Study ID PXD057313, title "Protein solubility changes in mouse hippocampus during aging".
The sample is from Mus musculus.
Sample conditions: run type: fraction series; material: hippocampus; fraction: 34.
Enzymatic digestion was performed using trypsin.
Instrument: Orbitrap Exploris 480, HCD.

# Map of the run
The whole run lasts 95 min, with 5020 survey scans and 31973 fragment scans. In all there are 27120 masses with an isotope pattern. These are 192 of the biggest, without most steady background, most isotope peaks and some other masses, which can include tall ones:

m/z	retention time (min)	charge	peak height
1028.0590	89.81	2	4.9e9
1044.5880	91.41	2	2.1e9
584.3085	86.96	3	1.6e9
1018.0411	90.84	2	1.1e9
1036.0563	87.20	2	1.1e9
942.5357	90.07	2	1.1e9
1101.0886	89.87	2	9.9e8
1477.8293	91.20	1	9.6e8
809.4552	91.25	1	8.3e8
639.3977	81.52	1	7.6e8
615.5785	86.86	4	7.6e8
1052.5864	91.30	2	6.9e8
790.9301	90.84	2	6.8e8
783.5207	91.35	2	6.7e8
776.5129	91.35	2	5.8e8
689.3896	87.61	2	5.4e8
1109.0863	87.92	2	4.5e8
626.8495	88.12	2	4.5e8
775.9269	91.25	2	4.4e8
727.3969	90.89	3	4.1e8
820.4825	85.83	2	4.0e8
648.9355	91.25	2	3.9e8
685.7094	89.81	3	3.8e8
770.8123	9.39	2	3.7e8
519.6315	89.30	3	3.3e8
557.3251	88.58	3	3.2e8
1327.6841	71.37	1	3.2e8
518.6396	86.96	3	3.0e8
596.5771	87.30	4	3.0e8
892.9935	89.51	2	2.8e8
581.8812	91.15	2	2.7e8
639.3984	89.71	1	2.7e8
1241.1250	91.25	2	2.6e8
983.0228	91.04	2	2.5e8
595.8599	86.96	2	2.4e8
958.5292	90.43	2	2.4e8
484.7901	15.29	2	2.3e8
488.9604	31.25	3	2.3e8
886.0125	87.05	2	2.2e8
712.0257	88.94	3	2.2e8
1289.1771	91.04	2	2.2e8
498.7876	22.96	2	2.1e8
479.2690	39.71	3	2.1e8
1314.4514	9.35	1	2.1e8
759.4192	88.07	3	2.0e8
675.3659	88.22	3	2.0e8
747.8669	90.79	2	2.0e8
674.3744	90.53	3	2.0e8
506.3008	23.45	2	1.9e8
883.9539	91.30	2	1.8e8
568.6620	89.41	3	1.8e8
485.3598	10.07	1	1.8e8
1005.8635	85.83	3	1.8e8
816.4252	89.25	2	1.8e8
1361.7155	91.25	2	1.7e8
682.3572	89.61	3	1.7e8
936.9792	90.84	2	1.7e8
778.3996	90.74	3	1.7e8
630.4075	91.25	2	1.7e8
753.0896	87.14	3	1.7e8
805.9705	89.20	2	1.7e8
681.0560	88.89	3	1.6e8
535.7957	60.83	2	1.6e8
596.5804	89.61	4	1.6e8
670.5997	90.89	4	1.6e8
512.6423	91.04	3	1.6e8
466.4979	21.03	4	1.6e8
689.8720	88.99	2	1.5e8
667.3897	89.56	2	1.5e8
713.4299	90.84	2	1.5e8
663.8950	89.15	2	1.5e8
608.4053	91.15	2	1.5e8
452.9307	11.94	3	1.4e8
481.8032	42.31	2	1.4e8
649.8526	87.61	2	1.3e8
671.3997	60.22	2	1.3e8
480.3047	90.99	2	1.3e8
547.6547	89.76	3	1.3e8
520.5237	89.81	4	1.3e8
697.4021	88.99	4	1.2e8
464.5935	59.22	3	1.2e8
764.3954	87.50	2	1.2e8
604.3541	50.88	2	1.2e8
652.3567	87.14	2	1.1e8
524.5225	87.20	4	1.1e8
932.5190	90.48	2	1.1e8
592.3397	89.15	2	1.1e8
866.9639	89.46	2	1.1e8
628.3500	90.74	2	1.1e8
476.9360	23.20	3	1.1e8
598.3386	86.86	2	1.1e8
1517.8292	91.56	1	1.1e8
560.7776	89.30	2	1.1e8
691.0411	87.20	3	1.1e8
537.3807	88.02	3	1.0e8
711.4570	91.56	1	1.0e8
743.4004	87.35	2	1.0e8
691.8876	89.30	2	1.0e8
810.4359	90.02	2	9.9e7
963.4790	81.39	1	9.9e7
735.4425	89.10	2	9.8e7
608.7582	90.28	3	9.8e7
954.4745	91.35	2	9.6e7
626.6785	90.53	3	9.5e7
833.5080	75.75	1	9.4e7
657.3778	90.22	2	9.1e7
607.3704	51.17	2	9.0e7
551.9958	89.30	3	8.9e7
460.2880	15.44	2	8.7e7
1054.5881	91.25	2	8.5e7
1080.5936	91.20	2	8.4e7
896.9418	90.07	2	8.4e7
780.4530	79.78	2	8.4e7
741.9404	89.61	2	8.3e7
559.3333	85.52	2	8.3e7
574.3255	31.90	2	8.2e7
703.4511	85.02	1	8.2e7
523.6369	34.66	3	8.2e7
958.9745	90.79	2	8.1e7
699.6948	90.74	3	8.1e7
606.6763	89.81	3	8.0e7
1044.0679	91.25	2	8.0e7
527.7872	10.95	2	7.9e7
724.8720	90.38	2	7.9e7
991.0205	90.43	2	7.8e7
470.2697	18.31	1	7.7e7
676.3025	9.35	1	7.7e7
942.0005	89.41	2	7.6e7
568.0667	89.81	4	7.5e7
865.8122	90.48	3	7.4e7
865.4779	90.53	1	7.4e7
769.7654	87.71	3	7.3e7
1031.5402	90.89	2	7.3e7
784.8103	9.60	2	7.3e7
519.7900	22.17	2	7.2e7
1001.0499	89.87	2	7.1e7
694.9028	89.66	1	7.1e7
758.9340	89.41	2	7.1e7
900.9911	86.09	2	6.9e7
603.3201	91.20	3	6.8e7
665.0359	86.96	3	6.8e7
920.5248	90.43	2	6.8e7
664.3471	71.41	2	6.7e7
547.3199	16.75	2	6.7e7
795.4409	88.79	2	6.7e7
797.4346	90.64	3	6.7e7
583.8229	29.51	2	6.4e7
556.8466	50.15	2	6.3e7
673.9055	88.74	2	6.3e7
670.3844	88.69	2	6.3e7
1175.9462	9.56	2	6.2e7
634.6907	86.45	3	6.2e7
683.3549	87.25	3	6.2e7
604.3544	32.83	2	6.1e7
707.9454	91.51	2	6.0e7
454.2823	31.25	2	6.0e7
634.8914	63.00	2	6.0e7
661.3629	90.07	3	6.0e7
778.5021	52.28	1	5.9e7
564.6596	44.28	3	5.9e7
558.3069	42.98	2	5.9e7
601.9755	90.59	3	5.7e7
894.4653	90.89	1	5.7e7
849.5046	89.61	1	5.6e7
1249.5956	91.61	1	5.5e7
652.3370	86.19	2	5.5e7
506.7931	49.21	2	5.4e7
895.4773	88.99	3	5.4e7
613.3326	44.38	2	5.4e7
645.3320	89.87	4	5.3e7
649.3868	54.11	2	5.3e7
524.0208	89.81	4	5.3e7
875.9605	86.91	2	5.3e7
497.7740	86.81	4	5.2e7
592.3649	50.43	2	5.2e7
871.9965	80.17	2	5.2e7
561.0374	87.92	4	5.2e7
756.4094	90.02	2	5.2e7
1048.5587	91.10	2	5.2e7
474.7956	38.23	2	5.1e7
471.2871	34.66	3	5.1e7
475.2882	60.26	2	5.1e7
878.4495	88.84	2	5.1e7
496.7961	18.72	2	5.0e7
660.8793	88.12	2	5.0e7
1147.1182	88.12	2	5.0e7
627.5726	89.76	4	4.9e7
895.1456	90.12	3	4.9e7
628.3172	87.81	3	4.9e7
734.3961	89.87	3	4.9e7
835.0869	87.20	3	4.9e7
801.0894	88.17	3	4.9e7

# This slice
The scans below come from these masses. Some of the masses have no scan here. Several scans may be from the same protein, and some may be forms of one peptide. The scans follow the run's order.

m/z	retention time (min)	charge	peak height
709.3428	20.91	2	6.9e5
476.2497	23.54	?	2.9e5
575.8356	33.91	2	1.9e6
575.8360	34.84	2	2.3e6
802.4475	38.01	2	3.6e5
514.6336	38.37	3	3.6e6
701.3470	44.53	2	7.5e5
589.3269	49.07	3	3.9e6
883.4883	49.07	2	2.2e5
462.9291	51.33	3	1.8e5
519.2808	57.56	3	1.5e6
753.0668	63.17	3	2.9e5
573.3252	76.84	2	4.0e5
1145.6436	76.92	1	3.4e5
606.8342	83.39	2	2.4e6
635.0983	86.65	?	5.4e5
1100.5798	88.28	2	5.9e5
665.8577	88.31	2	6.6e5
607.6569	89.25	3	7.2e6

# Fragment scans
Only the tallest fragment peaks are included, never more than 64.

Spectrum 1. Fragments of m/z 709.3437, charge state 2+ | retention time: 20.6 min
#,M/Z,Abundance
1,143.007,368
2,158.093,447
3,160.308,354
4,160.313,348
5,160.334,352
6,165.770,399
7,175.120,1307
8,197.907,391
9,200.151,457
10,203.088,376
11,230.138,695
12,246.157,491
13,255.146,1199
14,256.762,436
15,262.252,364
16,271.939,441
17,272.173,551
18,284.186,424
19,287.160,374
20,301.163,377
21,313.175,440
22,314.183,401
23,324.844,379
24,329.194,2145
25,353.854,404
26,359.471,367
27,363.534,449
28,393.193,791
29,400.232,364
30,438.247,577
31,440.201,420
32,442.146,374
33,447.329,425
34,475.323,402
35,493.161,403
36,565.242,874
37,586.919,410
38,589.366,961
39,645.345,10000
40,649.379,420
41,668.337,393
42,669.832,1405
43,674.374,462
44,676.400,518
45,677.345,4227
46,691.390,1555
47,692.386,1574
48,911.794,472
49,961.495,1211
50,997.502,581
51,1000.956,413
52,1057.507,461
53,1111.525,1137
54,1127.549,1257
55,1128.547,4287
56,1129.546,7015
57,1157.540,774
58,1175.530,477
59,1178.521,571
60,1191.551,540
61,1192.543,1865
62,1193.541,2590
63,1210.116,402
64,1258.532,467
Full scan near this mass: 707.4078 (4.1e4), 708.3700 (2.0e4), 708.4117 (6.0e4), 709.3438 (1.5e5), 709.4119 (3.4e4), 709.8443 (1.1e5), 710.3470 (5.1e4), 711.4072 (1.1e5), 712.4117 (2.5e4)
Fragment ions: 158.093 -> y1-NH3, 175.120 -> y1, 246.157 -> y2, 329.194 -> y3-CH4SO, 393.193 -> y3, 447.329 -> a2, 475.323 -> b2, 589.366 -> b3, 676.400 -> b4, 677.345 -> precursor-CH4SO 2+, 961.495 -> b7-CH4SO
First choice: (tmtpro)-GLNSSM(ox)DM(ox)AR
Conf.: probable

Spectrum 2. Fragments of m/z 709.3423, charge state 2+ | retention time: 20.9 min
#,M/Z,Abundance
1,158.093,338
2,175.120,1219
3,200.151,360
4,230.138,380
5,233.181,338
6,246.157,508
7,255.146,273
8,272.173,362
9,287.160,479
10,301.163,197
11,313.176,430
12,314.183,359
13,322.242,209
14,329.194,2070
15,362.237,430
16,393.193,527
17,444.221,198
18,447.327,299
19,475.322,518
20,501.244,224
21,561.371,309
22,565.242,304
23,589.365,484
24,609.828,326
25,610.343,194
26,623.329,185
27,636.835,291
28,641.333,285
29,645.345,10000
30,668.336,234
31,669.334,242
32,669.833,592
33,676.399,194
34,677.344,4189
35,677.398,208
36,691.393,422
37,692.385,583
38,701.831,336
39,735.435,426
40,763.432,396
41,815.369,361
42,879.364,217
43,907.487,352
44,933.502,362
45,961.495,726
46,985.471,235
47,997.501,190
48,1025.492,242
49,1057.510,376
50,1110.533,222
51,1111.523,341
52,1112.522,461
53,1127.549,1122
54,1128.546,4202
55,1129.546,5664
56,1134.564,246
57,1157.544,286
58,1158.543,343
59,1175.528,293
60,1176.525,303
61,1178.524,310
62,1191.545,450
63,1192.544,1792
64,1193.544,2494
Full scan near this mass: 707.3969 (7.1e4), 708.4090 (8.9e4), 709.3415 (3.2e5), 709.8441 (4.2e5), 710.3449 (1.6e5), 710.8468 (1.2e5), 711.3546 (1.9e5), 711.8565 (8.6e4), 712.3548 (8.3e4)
The same precursor as scan 1 and at about the same time. Shared peaks include scan 1's b2, b3, b4, y1, y2 and y3.
Fragment ions: 158.093 -> y1-NH3, 175.120 -> y1, 246.157 -> y2, 329.194 -> y3-CH4SO, 362.237 -> b1, 393.193 -> y3, 444.221 -> y4-CH4SO, 447.327 -> a2, 475.322 -> b2, 561.371 -> a3, 589.365 -> b3, 676.399 -> b4, 677.344 -> precursor-CH4SO 2+, 735.435 -> a5, 763.432 -> b5, 879.364 -> y8-CH4SO, 961.495 -> b7-CH4SO, 997.501 -> a7, 1025.492 -> b7
First choice: (tmtpro)-GLNSSM(ox)DM(ox)AR
Conf.: probable

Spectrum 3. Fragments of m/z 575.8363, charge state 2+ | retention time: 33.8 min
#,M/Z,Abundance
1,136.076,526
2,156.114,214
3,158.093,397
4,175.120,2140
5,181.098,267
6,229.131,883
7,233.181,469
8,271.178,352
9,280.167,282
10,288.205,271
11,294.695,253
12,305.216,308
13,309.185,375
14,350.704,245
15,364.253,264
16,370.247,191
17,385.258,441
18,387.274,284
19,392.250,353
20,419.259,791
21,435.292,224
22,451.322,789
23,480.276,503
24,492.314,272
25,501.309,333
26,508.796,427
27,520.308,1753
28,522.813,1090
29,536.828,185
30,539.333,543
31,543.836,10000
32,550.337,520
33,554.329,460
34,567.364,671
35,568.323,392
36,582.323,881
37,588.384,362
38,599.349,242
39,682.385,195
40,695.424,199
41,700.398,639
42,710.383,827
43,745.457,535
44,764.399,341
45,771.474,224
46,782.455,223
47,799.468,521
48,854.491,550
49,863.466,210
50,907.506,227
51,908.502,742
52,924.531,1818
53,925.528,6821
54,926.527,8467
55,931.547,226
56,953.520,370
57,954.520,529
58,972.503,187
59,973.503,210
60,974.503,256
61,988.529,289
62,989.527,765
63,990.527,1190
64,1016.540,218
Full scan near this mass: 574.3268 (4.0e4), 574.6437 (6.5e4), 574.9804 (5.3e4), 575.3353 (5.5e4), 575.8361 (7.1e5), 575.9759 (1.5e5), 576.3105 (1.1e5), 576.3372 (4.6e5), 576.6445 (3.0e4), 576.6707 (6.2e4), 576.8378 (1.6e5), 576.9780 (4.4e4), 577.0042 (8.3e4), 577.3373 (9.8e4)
Fragment ions: 158.093 -> y1-NH3, 175.120 -> y1, 271.178 -> y2-NH3, 288.205 -> y2, 305.216 -> tag ion, 364.253 -> a1, 370.247 -> y3-NH3, 387.274 -> y3, 392.250 -> b1, 492.314 -> a2, 520.308 -> b2, 543.836 -> precursor-CH4SO 2+, 567.364 -> y5-CH4SO, 599.349 -> b3-H2O, 695.424 -> y6-CH4SO, 700.398 -> b4-CH4SO, 764.399 -> b4, 799.468 -> b5-CH4SO, 863.466 -> b5
First choice: (tmtpro)-SQPM(ox)VLR
Conf.: probable

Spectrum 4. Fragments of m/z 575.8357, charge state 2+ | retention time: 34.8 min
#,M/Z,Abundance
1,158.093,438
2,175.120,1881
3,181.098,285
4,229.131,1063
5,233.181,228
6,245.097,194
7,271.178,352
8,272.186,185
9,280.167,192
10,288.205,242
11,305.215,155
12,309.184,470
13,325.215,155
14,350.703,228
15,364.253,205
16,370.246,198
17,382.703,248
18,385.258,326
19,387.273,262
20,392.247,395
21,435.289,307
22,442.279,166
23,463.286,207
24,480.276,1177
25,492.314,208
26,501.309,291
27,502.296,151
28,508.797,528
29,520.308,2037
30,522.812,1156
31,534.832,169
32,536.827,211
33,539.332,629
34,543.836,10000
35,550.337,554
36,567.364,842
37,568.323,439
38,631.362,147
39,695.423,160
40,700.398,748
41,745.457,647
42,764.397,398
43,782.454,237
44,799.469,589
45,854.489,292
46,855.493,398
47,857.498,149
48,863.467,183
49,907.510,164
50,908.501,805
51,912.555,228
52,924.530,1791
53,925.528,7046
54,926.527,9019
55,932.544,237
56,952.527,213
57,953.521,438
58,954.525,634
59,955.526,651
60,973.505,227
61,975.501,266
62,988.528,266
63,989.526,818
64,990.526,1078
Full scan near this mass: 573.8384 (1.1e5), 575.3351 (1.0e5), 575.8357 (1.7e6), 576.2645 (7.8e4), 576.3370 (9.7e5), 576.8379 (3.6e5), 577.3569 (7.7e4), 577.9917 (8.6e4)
Same precursor as scan 3. Shared peaks include that scan's b1, b2, b4, b5, y1, y2 and y3.
Fragment ions: 158.093 -> y1-NH3, 175.120 -> y1, 271.178 -> y2-NH3, 288.205 -> y2, 305.215 -> tag ion, 364.253 -> a1, 370.246 -> y3-NH3, 387.273 -> y3, 392.247 -> b1, 492.314 -> a2, 502.296 -> b2-H2O, 520.308 -> b2, 543.836 -> precursor-CH4SO 2+, 567.364 -> y5-CH4SO, 631.362 -> y5, 695.423 -> y6-CH4SO, 700.398 -> b4-CH4SO, 764.397 -> b4, 799.469 -> b5-CH4SO, 863.467 -> b5, 912.555 -> b6-CH4SO
First choice: (tmtpro)-SQPM(ox)VLR
Conf.: probable

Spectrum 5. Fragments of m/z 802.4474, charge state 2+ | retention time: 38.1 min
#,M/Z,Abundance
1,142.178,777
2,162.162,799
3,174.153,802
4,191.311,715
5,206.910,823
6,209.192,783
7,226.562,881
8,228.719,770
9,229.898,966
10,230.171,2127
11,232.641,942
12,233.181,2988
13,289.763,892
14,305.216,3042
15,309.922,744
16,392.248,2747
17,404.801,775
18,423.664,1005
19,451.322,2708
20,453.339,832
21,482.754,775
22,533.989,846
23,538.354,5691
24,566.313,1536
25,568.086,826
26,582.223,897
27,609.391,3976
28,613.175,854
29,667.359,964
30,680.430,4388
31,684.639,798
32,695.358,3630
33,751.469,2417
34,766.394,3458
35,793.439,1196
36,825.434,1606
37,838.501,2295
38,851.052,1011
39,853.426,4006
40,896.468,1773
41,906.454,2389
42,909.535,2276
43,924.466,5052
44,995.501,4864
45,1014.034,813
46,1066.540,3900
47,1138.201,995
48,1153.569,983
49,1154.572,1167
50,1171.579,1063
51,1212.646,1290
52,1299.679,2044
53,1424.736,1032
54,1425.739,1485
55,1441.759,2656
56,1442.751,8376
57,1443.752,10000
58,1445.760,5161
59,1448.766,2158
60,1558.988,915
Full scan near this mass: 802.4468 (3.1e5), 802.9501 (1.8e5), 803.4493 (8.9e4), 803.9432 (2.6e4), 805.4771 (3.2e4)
Fragment ions: 305.216 -> tag ion, 392.248 -> b1, 451.322 -> y1, 538.354 -> y2, 566.313 -> b3, 609.391 -> y3, 667.359 -> a4, 680.430 -> y4, 695.358 -> b4, 751.469 -> y5, 766.394 -> b5, 793.439 -> precursor-H2O 2+, 825.434 -> a6, 838.501 -> y6, 853.426 -> b6, 896.468 -> a7, 906.454 -> b7-H2O, 909.535 -> y7, 924.466 -> b7, 995.501 -> b8, 1066.540 -> b9, 1153.569 -> b10, 1154.572 -> b10 13C, 1212.646 -> y10
First choice: (tmtpro)-SSSEASAAASK(tmtpro)
Conf.: confident

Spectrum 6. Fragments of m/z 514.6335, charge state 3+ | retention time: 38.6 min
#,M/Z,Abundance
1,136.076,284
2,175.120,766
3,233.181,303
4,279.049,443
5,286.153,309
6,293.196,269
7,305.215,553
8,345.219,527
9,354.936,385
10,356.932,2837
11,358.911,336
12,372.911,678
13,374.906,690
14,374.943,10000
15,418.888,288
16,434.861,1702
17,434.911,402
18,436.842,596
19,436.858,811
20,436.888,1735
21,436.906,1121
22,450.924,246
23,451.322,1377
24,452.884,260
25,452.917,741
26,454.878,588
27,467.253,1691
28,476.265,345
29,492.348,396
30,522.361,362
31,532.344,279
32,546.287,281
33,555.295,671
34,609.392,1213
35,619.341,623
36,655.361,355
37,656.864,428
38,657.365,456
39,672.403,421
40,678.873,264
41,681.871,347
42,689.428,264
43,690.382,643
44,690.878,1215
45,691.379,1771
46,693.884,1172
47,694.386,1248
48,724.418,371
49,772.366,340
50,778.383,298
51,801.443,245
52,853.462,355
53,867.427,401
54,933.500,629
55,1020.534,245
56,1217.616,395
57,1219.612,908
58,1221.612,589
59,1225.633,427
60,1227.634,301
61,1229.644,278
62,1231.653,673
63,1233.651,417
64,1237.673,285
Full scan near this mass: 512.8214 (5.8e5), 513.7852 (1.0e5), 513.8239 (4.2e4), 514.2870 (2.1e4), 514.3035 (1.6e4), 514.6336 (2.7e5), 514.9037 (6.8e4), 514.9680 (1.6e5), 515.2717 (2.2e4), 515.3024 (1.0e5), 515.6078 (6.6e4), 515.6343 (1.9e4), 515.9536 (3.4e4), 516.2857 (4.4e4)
Fragment ions: 305.215 -> tag ion, 345.219 -> b3 2+, 451.322 -> y1, 467.253 -> b5 2+, 522.361 -> y2, 546.287 -> b7 2+, 609.392 -> y3, 672.403 -> b3-NH3, 689.428 -> b3, 724.418 -> y4, 801.443 -> b4-NH3, 853.462 -> y5, 933.500 -> b5, 1020.534 -> b6
First choice: (tmtpro)-RLDEDSAK(tmtpro)
Conf.: confident

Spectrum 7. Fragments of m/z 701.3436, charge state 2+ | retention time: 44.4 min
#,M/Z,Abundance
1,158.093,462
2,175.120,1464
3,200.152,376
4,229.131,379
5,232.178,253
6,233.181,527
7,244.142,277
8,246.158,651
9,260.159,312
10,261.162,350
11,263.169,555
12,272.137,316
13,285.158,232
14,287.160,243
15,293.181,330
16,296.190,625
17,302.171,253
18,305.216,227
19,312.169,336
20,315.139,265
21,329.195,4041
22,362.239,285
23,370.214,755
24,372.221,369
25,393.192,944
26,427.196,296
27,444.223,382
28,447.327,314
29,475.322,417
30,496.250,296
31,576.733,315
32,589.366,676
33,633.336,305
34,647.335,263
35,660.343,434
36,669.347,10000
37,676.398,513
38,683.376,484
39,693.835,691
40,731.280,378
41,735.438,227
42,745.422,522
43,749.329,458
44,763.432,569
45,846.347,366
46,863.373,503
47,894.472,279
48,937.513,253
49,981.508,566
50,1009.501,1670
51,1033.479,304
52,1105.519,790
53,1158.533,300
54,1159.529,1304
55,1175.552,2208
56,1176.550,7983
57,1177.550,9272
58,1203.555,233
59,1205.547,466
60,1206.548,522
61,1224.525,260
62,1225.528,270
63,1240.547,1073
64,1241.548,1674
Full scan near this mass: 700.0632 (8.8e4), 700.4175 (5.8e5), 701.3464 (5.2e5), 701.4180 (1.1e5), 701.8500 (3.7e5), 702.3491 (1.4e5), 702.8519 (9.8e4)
Compared with scan 2, the neutral mass is about 16.00 Da lighter. Shared peaks include scan 2's b1, b2, b3, b4, b5, y1, y2 and y3. Shifted by that mass: scan 2's b7 to 1009.501.
Fragment ions: 158.093 -> y1-NH3, 175.120 -> y1, 229.131 -> y2-NH3, 246.158 -> y2, 305.216 -> tag ion, 329.195 -> y3-CH4SO, 362.239 -> b1, 393.192 -> y3, 444.223 -> y4-CH4SO, 447.327 -> a2, 475.322 -> b2, 589.366 -> b3, 669.347 -> precursor-CH4SO 2+, 676.398 -> b4, 735.438 -> a5, 745.422 -> b5-H2O, 749.329 -> y7-CH4SO, 763.432 -> b5, 863.373 -> y8-CH4SO, 894.472 -> b6, 981.508 -> a7, 1009.501 -> b7
First choice: (tmtpro)-GLNSSMDM(ox)AR
Conf.: probable

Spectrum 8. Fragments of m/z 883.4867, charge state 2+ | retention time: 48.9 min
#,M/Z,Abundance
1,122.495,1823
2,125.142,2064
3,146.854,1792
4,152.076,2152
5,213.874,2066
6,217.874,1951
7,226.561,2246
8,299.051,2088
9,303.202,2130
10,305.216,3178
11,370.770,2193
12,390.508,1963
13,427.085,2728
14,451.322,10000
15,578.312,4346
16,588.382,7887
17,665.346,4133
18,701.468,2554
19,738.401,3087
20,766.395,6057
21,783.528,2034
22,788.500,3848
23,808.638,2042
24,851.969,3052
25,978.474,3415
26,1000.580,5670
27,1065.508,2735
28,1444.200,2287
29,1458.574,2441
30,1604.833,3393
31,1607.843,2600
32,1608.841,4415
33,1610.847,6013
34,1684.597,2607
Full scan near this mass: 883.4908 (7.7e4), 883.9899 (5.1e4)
Fragment ions: 305.216 -> tag ion, 451.322 -> y1, 578.312 -> b3, 588.382 -> y2, 665.346 -> b4, 701.468 -> y3, 738.401 -> a5, 766.395 -> b5, 788.500 -> y4, 978.474 -> b7, 1000.580 -> y6, 1065.508 -> b8
First choice: (tmtpro)-GSESTPDSLHK(tmtpro)
Conf.: confident

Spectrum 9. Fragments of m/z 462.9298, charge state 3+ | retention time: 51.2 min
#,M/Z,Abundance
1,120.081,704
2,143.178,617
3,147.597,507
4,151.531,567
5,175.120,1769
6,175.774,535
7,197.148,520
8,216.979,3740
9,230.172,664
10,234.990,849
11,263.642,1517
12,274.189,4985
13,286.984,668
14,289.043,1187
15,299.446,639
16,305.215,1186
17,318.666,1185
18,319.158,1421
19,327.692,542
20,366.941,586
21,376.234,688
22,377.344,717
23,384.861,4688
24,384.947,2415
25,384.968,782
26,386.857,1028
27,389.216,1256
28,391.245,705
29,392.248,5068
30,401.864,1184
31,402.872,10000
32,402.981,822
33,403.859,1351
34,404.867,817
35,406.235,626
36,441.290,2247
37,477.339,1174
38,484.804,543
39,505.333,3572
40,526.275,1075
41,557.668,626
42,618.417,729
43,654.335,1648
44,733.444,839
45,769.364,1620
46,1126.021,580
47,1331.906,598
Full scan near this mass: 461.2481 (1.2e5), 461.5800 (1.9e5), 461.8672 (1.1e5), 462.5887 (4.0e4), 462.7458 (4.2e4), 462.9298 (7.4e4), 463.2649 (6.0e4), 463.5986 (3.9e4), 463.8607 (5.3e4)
Fragment ions: 175.120 -> y1, 263.642 -> y4 2+, 274.189 -> y2, 305.215 -> tag ion, 318.666 -> y5-H2O 2+, 319.158 -> y5-NH3 2+, 389.216 -> y3, 392.248 -> b1, 477.339 -> a2, 505.333 -> b2, 526.275 -> y4, 618.417 -> b3, 654.335 -> y5, 733.444 -> b4, 769.364 -> y6
First choice: (tmtpro)-SILDQHDVR
Conf.: confident

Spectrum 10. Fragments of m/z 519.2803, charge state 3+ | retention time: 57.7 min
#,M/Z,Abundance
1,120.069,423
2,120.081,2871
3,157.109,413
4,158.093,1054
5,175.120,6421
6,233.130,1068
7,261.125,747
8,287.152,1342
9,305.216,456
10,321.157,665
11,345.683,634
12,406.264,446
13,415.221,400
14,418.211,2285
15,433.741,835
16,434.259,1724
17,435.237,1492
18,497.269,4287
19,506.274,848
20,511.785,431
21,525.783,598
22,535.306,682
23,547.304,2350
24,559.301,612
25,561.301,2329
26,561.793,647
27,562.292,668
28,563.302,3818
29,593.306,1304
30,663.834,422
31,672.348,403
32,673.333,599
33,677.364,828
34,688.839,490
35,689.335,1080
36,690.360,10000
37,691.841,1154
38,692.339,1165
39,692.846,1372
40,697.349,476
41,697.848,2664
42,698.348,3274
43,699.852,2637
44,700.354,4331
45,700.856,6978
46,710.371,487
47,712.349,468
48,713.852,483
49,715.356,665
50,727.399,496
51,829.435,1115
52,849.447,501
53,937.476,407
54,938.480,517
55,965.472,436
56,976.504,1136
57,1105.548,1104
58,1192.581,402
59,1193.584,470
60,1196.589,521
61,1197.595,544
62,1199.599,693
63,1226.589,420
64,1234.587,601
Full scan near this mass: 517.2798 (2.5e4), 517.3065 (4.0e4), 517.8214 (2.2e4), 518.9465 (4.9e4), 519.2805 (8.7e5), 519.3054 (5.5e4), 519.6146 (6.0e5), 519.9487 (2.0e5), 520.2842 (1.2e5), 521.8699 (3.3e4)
Fragment ions: 120.081 -> immonium F, 157.109 -> y1-H2O, 158.093 -> y1-NH3, 175.120 -> y1, 233.130 -> int PY-CO, 261.125 -> int PY, 305.216 -> tag ion, 321.157 -> y2-NH3, 345.683 -> y6 2+, 406.264 -> a1, 415.221 -> y7-NH3 2+, 418.211 -> y3-NH3, 433.741 -> b4 2+, 434.259 -> b1, 435.237 -> y3, 497.269 -> y8 2+, 506.274 -> y4, 525.783 -> b6 2+, 535.306 -> a2, 561.301 -> b7 2+, 561.793 -> y9 2+, 562.292 -> y9 2+ 13C, 563.302 -> b2, 593.306 -> y5, 672.348 -> y6-H2O, 673.333 -> y6-NH3, 690.360 -> y6, 710.371 -> b3, 829.435 -> y7-NH3, 849.447 -> b4-NH3, 976.504 -> y8-NH3, 1105.548 -> y9-NH3
First choice: (tmtpro)-EEFRPSAPYR
Conf.: confident

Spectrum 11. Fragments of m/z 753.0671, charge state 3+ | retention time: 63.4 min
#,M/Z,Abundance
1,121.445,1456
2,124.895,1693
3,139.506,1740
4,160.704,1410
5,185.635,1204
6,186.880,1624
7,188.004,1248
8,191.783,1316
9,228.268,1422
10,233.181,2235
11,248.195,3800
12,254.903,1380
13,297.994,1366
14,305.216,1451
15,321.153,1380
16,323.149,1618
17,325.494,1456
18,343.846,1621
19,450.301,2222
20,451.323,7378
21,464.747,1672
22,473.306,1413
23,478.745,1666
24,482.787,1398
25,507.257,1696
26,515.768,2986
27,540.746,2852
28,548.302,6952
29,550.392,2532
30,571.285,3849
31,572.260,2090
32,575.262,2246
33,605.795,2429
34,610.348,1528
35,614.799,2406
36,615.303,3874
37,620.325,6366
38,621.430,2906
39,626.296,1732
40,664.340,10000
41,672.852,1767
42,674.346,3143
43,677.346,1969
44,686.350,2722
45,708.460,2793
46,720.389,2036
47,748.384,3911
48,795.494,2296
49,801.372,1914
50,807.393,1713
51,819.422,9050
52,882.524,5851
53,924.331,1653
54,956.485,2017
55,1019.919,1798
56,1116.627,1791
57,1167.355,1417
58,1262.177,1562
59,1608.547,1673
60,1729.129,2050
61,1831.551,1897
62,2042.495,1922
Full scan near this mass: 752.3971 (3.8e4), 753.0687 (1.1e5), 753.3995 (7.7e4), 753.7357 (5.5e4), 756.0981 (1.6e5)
Fragment ions: 305.216 -> tag ion, 323.149 -> int HGQ, 451.323 -> y1, 478.745 -> b6 2+, 507.257 -> b7 2+, 550.392 -> y2, 571.285 -> b8 2+, 605.795 -> b9-H2O 2+, 614.799 -> b9 2+, 620.325 -> b3, 621.430 -> y3, 708.460 -> y4, 720.389 -> a4, 748.384 -> b4, 795.494 -> y5, 819.422 -> b5, 882.524 -> y6, 956.485 -> b6, 1116.627 -> y8
First choice: (tmtpro)-EADQAHGQSFSSSAVK(tmtpro)
Conf.: confident

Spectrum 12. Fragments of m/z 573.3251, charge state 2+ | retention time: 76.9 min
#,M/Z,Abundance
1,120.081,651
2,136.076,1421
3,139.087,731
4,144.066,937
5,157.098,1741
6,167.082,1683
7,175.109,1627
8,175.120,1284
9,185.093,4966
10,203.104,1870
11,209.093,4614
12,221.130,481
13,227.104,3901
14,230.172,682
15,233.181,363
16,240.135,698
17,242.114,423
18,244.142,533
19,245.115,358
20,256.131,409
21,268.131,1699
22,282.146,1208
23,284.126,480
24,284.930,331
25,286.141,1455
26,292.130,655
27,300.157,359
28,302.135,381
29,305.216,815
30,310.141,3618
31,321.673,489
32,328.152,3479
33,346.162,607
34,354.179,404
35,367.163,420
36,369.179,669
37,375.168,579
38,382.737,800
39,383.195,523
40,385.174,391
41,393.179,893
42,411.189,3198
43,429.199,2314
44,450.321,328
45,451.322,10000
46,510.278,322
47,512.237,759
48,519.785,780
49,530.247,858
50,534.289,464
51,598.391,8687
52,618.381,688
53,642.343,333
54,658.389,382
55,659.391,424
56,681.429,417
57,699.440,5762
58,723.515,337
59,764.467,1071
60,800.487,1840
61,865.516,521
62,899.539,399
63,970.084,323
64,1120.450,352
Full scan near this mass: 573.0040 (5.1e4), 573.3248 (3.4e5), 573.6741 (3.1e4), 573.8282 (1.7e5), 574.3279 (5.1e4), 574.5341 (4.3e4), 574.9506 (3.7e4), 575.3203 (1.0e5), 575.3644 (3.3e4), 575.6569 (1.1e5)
Fragment ions: 120.081 -> immonium F, 144.066 -> b1, 175.109 -> int TT-CO, 185.093 -> int TT-H2O, 203.104 -> int TT, 227.104 -> b2-H2O, 245.115 -> b2, 305.216 -> tag ion, 328.152 -> b3-H2O, 346.162 -> b3, 429.199 -> b4-H2O, 451.322 -> y1, 530.247 -> b5-H2O, 598.391 -> y2, 681.429 -> y3-H2O, 699.440 -> y3, 800.487 -> y4
First choice: (ac)-TTTTTFK(tmtpro)
Conf.: confident

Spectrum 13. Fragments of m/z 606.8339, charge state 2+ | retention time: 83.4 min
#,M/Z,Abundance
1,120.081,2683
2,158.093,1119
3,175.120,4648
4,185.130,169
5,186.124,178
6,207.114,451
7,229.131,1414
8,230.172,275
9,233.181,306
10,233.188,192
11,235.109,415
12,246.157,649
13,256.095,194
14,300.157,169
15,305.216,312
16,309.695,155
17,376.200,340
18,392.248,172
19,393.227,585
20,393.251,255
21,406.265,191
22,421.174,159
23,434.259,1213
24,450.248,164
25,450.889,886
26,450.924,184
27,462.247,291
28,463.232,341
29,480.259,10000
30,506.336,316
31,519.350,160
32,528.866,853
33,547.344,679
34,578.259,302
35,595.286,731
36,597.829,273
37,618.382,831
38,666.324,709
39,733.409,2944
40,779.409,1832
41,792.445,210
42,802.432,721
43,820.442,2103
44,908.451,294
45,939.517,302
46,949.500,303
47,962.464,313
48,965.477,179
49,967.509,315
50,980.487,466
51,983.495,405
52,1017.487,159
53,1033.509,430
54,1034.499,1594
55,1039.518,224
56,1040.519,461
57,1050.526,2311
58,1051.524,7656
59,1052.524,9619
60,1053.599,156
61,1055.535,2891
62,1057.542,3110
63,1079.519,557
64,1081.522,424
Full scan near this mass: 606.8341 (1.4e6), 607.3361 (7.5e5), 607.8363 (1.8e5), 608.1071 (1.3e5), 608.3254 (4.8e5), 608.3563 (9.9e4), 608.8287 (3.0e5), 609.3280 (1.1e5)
Fragment ions: 120.081 -> immonium F, 158.093 -> y1-NH3, 175.120 -> y1, 185.130 -> int LA, 207.114 -> int SF-CO, 229.131 -> y2-NH3, 235.109 -> int SF, 246.157 -> y2, 300.157 -> int LAD, 305.216 -> tag ion, 376.200 -> y3-NH3, 393.227 -> y3, 406.265 -> a1, 421.174 -> int ADSF, 434.259 -> b1, 462.247 -> y4-H2O, 463.232 -> y4-NH3, 480.259 -> y4, 519.350 -> a2, 547.344 -> b2, 578.259 -> y5-NH3, 595.286 -> y5, 597.829 -> precursor-H2O 2+, 618.382 -> b3, 666.324 -> y6, 733.409 -> b4, 779.409 -> y7, 792.445 -> a5, 802.432 -> b5-H2O, 820.442 -> b5, 939.517 -> a6, 949.500 -> b6-H2O, 967.509 -> b6
First choice: (tmtpro)-ELADSFAR
Conf.: confident

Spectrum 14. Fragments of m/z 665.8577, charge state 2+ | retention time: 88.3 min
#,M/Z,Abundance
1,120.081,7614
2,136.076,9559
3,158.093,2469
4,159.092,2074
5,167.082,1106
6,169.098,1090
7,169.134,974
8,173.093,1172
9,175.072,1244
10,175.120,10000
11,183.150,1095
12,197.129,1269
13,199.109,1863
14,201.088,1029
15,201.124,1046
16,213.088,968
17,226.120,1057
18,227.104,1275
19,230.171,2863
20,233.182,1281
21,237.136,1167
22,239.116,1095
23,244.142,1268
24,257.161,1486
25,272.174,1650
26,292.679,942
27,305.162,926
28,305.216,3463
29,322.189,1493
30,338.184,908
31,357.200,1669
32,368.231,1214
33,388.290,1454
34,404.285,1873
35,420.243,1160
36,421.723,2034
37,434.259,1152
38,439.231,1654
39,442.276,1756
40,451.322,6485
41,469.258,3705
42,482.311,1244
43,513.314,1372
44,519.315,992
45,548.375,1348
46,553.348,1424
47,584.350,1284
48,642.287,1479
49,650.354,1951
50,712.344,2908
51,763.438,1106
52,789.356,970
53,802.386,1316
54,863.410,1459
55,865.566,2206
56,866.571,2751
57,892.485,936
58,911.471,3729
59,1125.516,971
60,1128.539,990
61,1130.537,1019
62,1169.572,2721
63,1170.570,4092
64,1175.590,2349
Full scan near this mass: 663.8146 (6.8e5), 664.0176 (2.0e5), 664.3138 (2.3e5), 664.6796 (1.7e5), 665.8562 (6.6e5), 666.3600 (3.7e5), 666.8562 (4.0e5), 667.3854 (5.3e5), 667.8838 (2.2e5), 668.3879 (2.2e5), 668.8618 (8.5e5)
Fragment ions: 136.076 -> immonium Y, 158.093 -> y1-NH3, 175.120 -> y1, 305.216 -> tag ion, 338.184 -> y2, 420.243 -> b1, 439.231 -> y3, 519.315 -> b2, 650.354 -> b3, 763.438 -> b4, 892.485 -> b5, 911.471 -> y7
First choice: (tmtpro)-DVMLETYR
Conf.: confident

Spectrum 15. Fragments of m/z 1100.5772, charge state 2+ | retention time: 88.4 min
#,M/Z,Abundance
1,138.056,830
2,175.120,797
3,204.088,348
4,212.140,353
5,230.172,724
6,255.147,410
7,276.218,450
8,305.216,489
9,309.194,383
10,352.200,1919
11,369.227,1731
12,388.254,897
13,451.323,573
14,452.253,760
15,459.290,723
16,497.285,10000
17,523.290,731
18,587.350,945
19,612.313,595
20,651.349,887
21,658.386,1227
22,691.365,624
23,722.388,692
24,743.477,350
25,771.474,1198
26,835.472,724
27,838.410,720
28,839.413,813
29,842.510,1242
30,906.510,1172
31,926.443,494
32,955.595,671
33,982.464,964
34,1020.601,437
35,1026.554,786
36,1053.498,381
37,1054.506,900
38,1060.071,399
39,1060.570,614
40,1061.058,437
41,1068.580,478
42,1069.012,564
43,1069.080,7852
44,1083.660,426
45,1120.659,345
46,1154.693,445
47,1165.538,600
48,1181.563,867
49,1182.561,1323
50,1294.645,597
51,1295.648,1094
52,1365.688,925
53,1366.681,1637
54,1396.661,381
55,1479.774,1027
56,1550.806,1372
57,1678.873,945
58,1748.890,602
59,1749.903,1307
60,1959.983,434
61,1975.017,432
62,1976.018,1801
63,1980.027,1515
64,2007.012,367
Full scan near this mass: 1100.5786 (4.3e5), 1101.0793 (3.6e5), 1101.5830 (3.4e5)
Fragment ions: 175.120 -> y1, 255.147 -> y2-NH3, 305.216 -> tag ion, 352.200 -> y3-NH3, 369.227 -> y3, 452.253 -> b1, 459.290 -> b2-CH4SO, 497.285 -> y5, 523.290 -> b2, 587.350 -> b3-CH4SO, 612.313 -> y6, 651.349 -> b3, 658.386 -> b4-CH4SO, 722.388 -> b4, 771.474 -> b5-CH4SO, 835.472 -> b5, 838.410 -> y8, 842.510 -> b6-CH4SO, 906.510 -> b6, 955.595 -> b7-CH4SO, 982.464 -> y10, 1053.498 -> y11, 1068.580 -> precursor-CH4SO 2+, 1083.660 -> b8-CH4SO, 1154.693 -> b9-CH4SO, 1181.563 -> y12, 1294.645 -> y13, 1365.688 -> y14, 1748.890 -> y18
First choice: (tmtpro)-M(ox)AQALALQAGSPEDGAPPR
Conf.: confident

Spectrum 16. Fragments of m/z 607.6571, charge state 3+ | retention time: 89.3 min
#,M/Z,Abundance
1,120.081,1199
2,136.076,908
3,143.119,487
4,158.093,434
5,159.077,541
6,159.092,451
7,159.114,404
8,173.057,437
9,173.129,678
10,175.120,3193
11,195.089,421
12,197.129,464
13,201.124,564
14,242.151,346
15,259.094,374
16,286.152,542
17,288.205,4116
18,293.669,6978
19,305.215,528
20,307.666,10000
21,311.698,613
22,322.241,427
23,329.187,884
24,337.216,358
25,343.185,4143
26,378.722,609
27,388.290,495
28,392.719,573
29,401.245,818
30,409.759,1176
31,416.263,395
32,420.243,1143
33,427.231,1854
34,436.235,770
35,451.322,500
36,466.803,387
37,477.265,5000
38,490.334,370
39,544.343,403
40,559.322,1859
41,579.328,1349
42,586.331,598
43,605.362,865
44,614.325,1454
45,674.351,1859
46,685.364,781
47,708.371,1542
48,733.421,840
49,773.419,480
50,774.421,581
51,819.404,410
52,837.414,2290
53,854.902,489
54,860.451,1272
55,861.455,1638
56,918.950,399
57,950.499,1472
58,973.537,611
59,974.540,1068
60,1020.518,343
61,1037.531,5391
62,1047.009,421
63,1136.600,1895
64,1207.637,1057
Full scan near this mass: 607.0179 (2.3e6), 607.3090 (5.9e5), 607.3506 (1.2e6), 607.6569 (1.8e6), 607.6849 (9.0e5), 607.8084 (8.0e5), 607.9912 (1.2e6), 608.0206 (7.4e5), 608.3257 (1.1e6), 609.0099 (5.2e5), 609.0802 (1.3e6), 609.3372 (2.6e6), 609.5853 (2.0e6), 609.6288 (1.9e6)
Fragment ions: 136.076 -> immonium Y, 158.093 -> y1-NH3, 173.129 -> int SI-CO, 175.120 -> y1, 195.089 -> int GH, 201.124 -> int SI, 242.151 -> int LQ, 259.094 -> int EE, 286.152 -> y2-NH3, 305.215 -> tag ion, 307.666 -> b3 2+, 343.185 -> b4 2+, 392.719 -> b5 2+, 416.263 -> y3, 420.243 -> b1, 427.231 -> b6-H2O 2+, 436.235 -> b6 2+, 477.265 -> b2, 579.328 -> y4, 586.331 -> a3, 614.325 -> b3, 685.364 -> b4, 708.371 -> y5, 819.404 -> y6-H2O, 837.414 -> y6, 950.499 -> y7, 1037.531 -> y8, 1136.600 -> y9, 1207.637 -> y10
First choice: (tmtpro)-DGHAVSIEEYLQR
Conf.: confident

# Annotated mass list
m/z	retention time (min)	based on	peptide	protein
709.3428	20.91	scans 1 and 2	(tmtpro)-GLNSSM(ox)DM(ox)AR	Syngap1
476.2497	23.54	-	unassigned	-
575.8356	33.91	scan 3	(tmtpro)-SQPM(ox)VLR	Syngap1
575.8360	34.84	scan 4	(tmtpro)-SQPM(ox)VLR	Syngap1
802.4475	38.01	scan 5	(tmtpro)-SSSEASAAASK(tmtpro)	Iqsec3
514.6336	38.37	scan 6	(tmtpro)-RLDEDSAK(tmtpro)	Ppfia3
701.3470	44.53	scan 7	(tmtpro)-GLNSSMDM(ox)AR	Syngap1
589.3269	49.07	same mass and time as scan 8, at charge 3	(tmtpro)-GSESTPDSLHK(tmtpro)	Ppfia3
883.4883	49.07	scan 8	(tmtpro)-GSESTPDSLHK(tmtpro)	Ppfia3
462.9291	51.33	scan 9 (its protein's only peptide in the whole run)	(tmtpro)-SILDQHDVR	Prxl2b (rests on one peptide)
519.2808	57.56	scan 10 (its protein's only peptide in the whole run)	(tmtpro)-EEFRPSAPYR	Abat (rests on one peptide)
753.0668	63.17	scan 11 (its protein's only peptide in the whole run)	(tmtpro)-EADQAHGQSFSSSAVK(tmtpro)	Tmem201 (rests on one peptide)
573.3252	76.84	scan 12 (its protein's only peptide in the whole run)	(ac)-TTTTTFK(tmtpro)	Jpt1 (rests on one peptide)
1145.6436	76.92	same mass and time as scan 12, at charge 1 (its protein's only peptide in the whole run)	(ac)-TTTTTFK(tmtpro)	Jpt1 (rests on one peptide)
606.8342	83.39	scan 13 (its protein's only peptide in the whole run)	(tmtpro)-ELADSFAR	Hip1 (rests on one peptide)
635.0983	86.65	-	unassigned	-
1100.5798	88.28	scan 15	(tmtpro)-M(ox)AQALALQAGSPEDGAPPR	Ppfia3
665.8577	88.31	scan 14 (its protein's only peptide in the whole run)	(tmtpro)-DVMLETYR	Zfp120 (or a close relative) (rests on one peptide)
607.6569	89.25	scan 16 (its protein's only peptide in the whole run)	(tmtpro)-DGHAVSIEEYLQR	Zeb2 (rests on one peptide)

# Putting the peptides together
- Scans 1, 2, 3, 4 and 7: 2 peptides of Ras/Rap GTPase-activating protein SynGAP (Syngap1, F6SEU4). These scans cover residues 743-749 and 776-785 of its 1340 residues.
- Scans 6, 8 and 15: 3 peptides of Liprin-alpha-3 (Ppfia3, P60469). These scans cover residues 727-756 and 1115-1122 of its 1194 residues.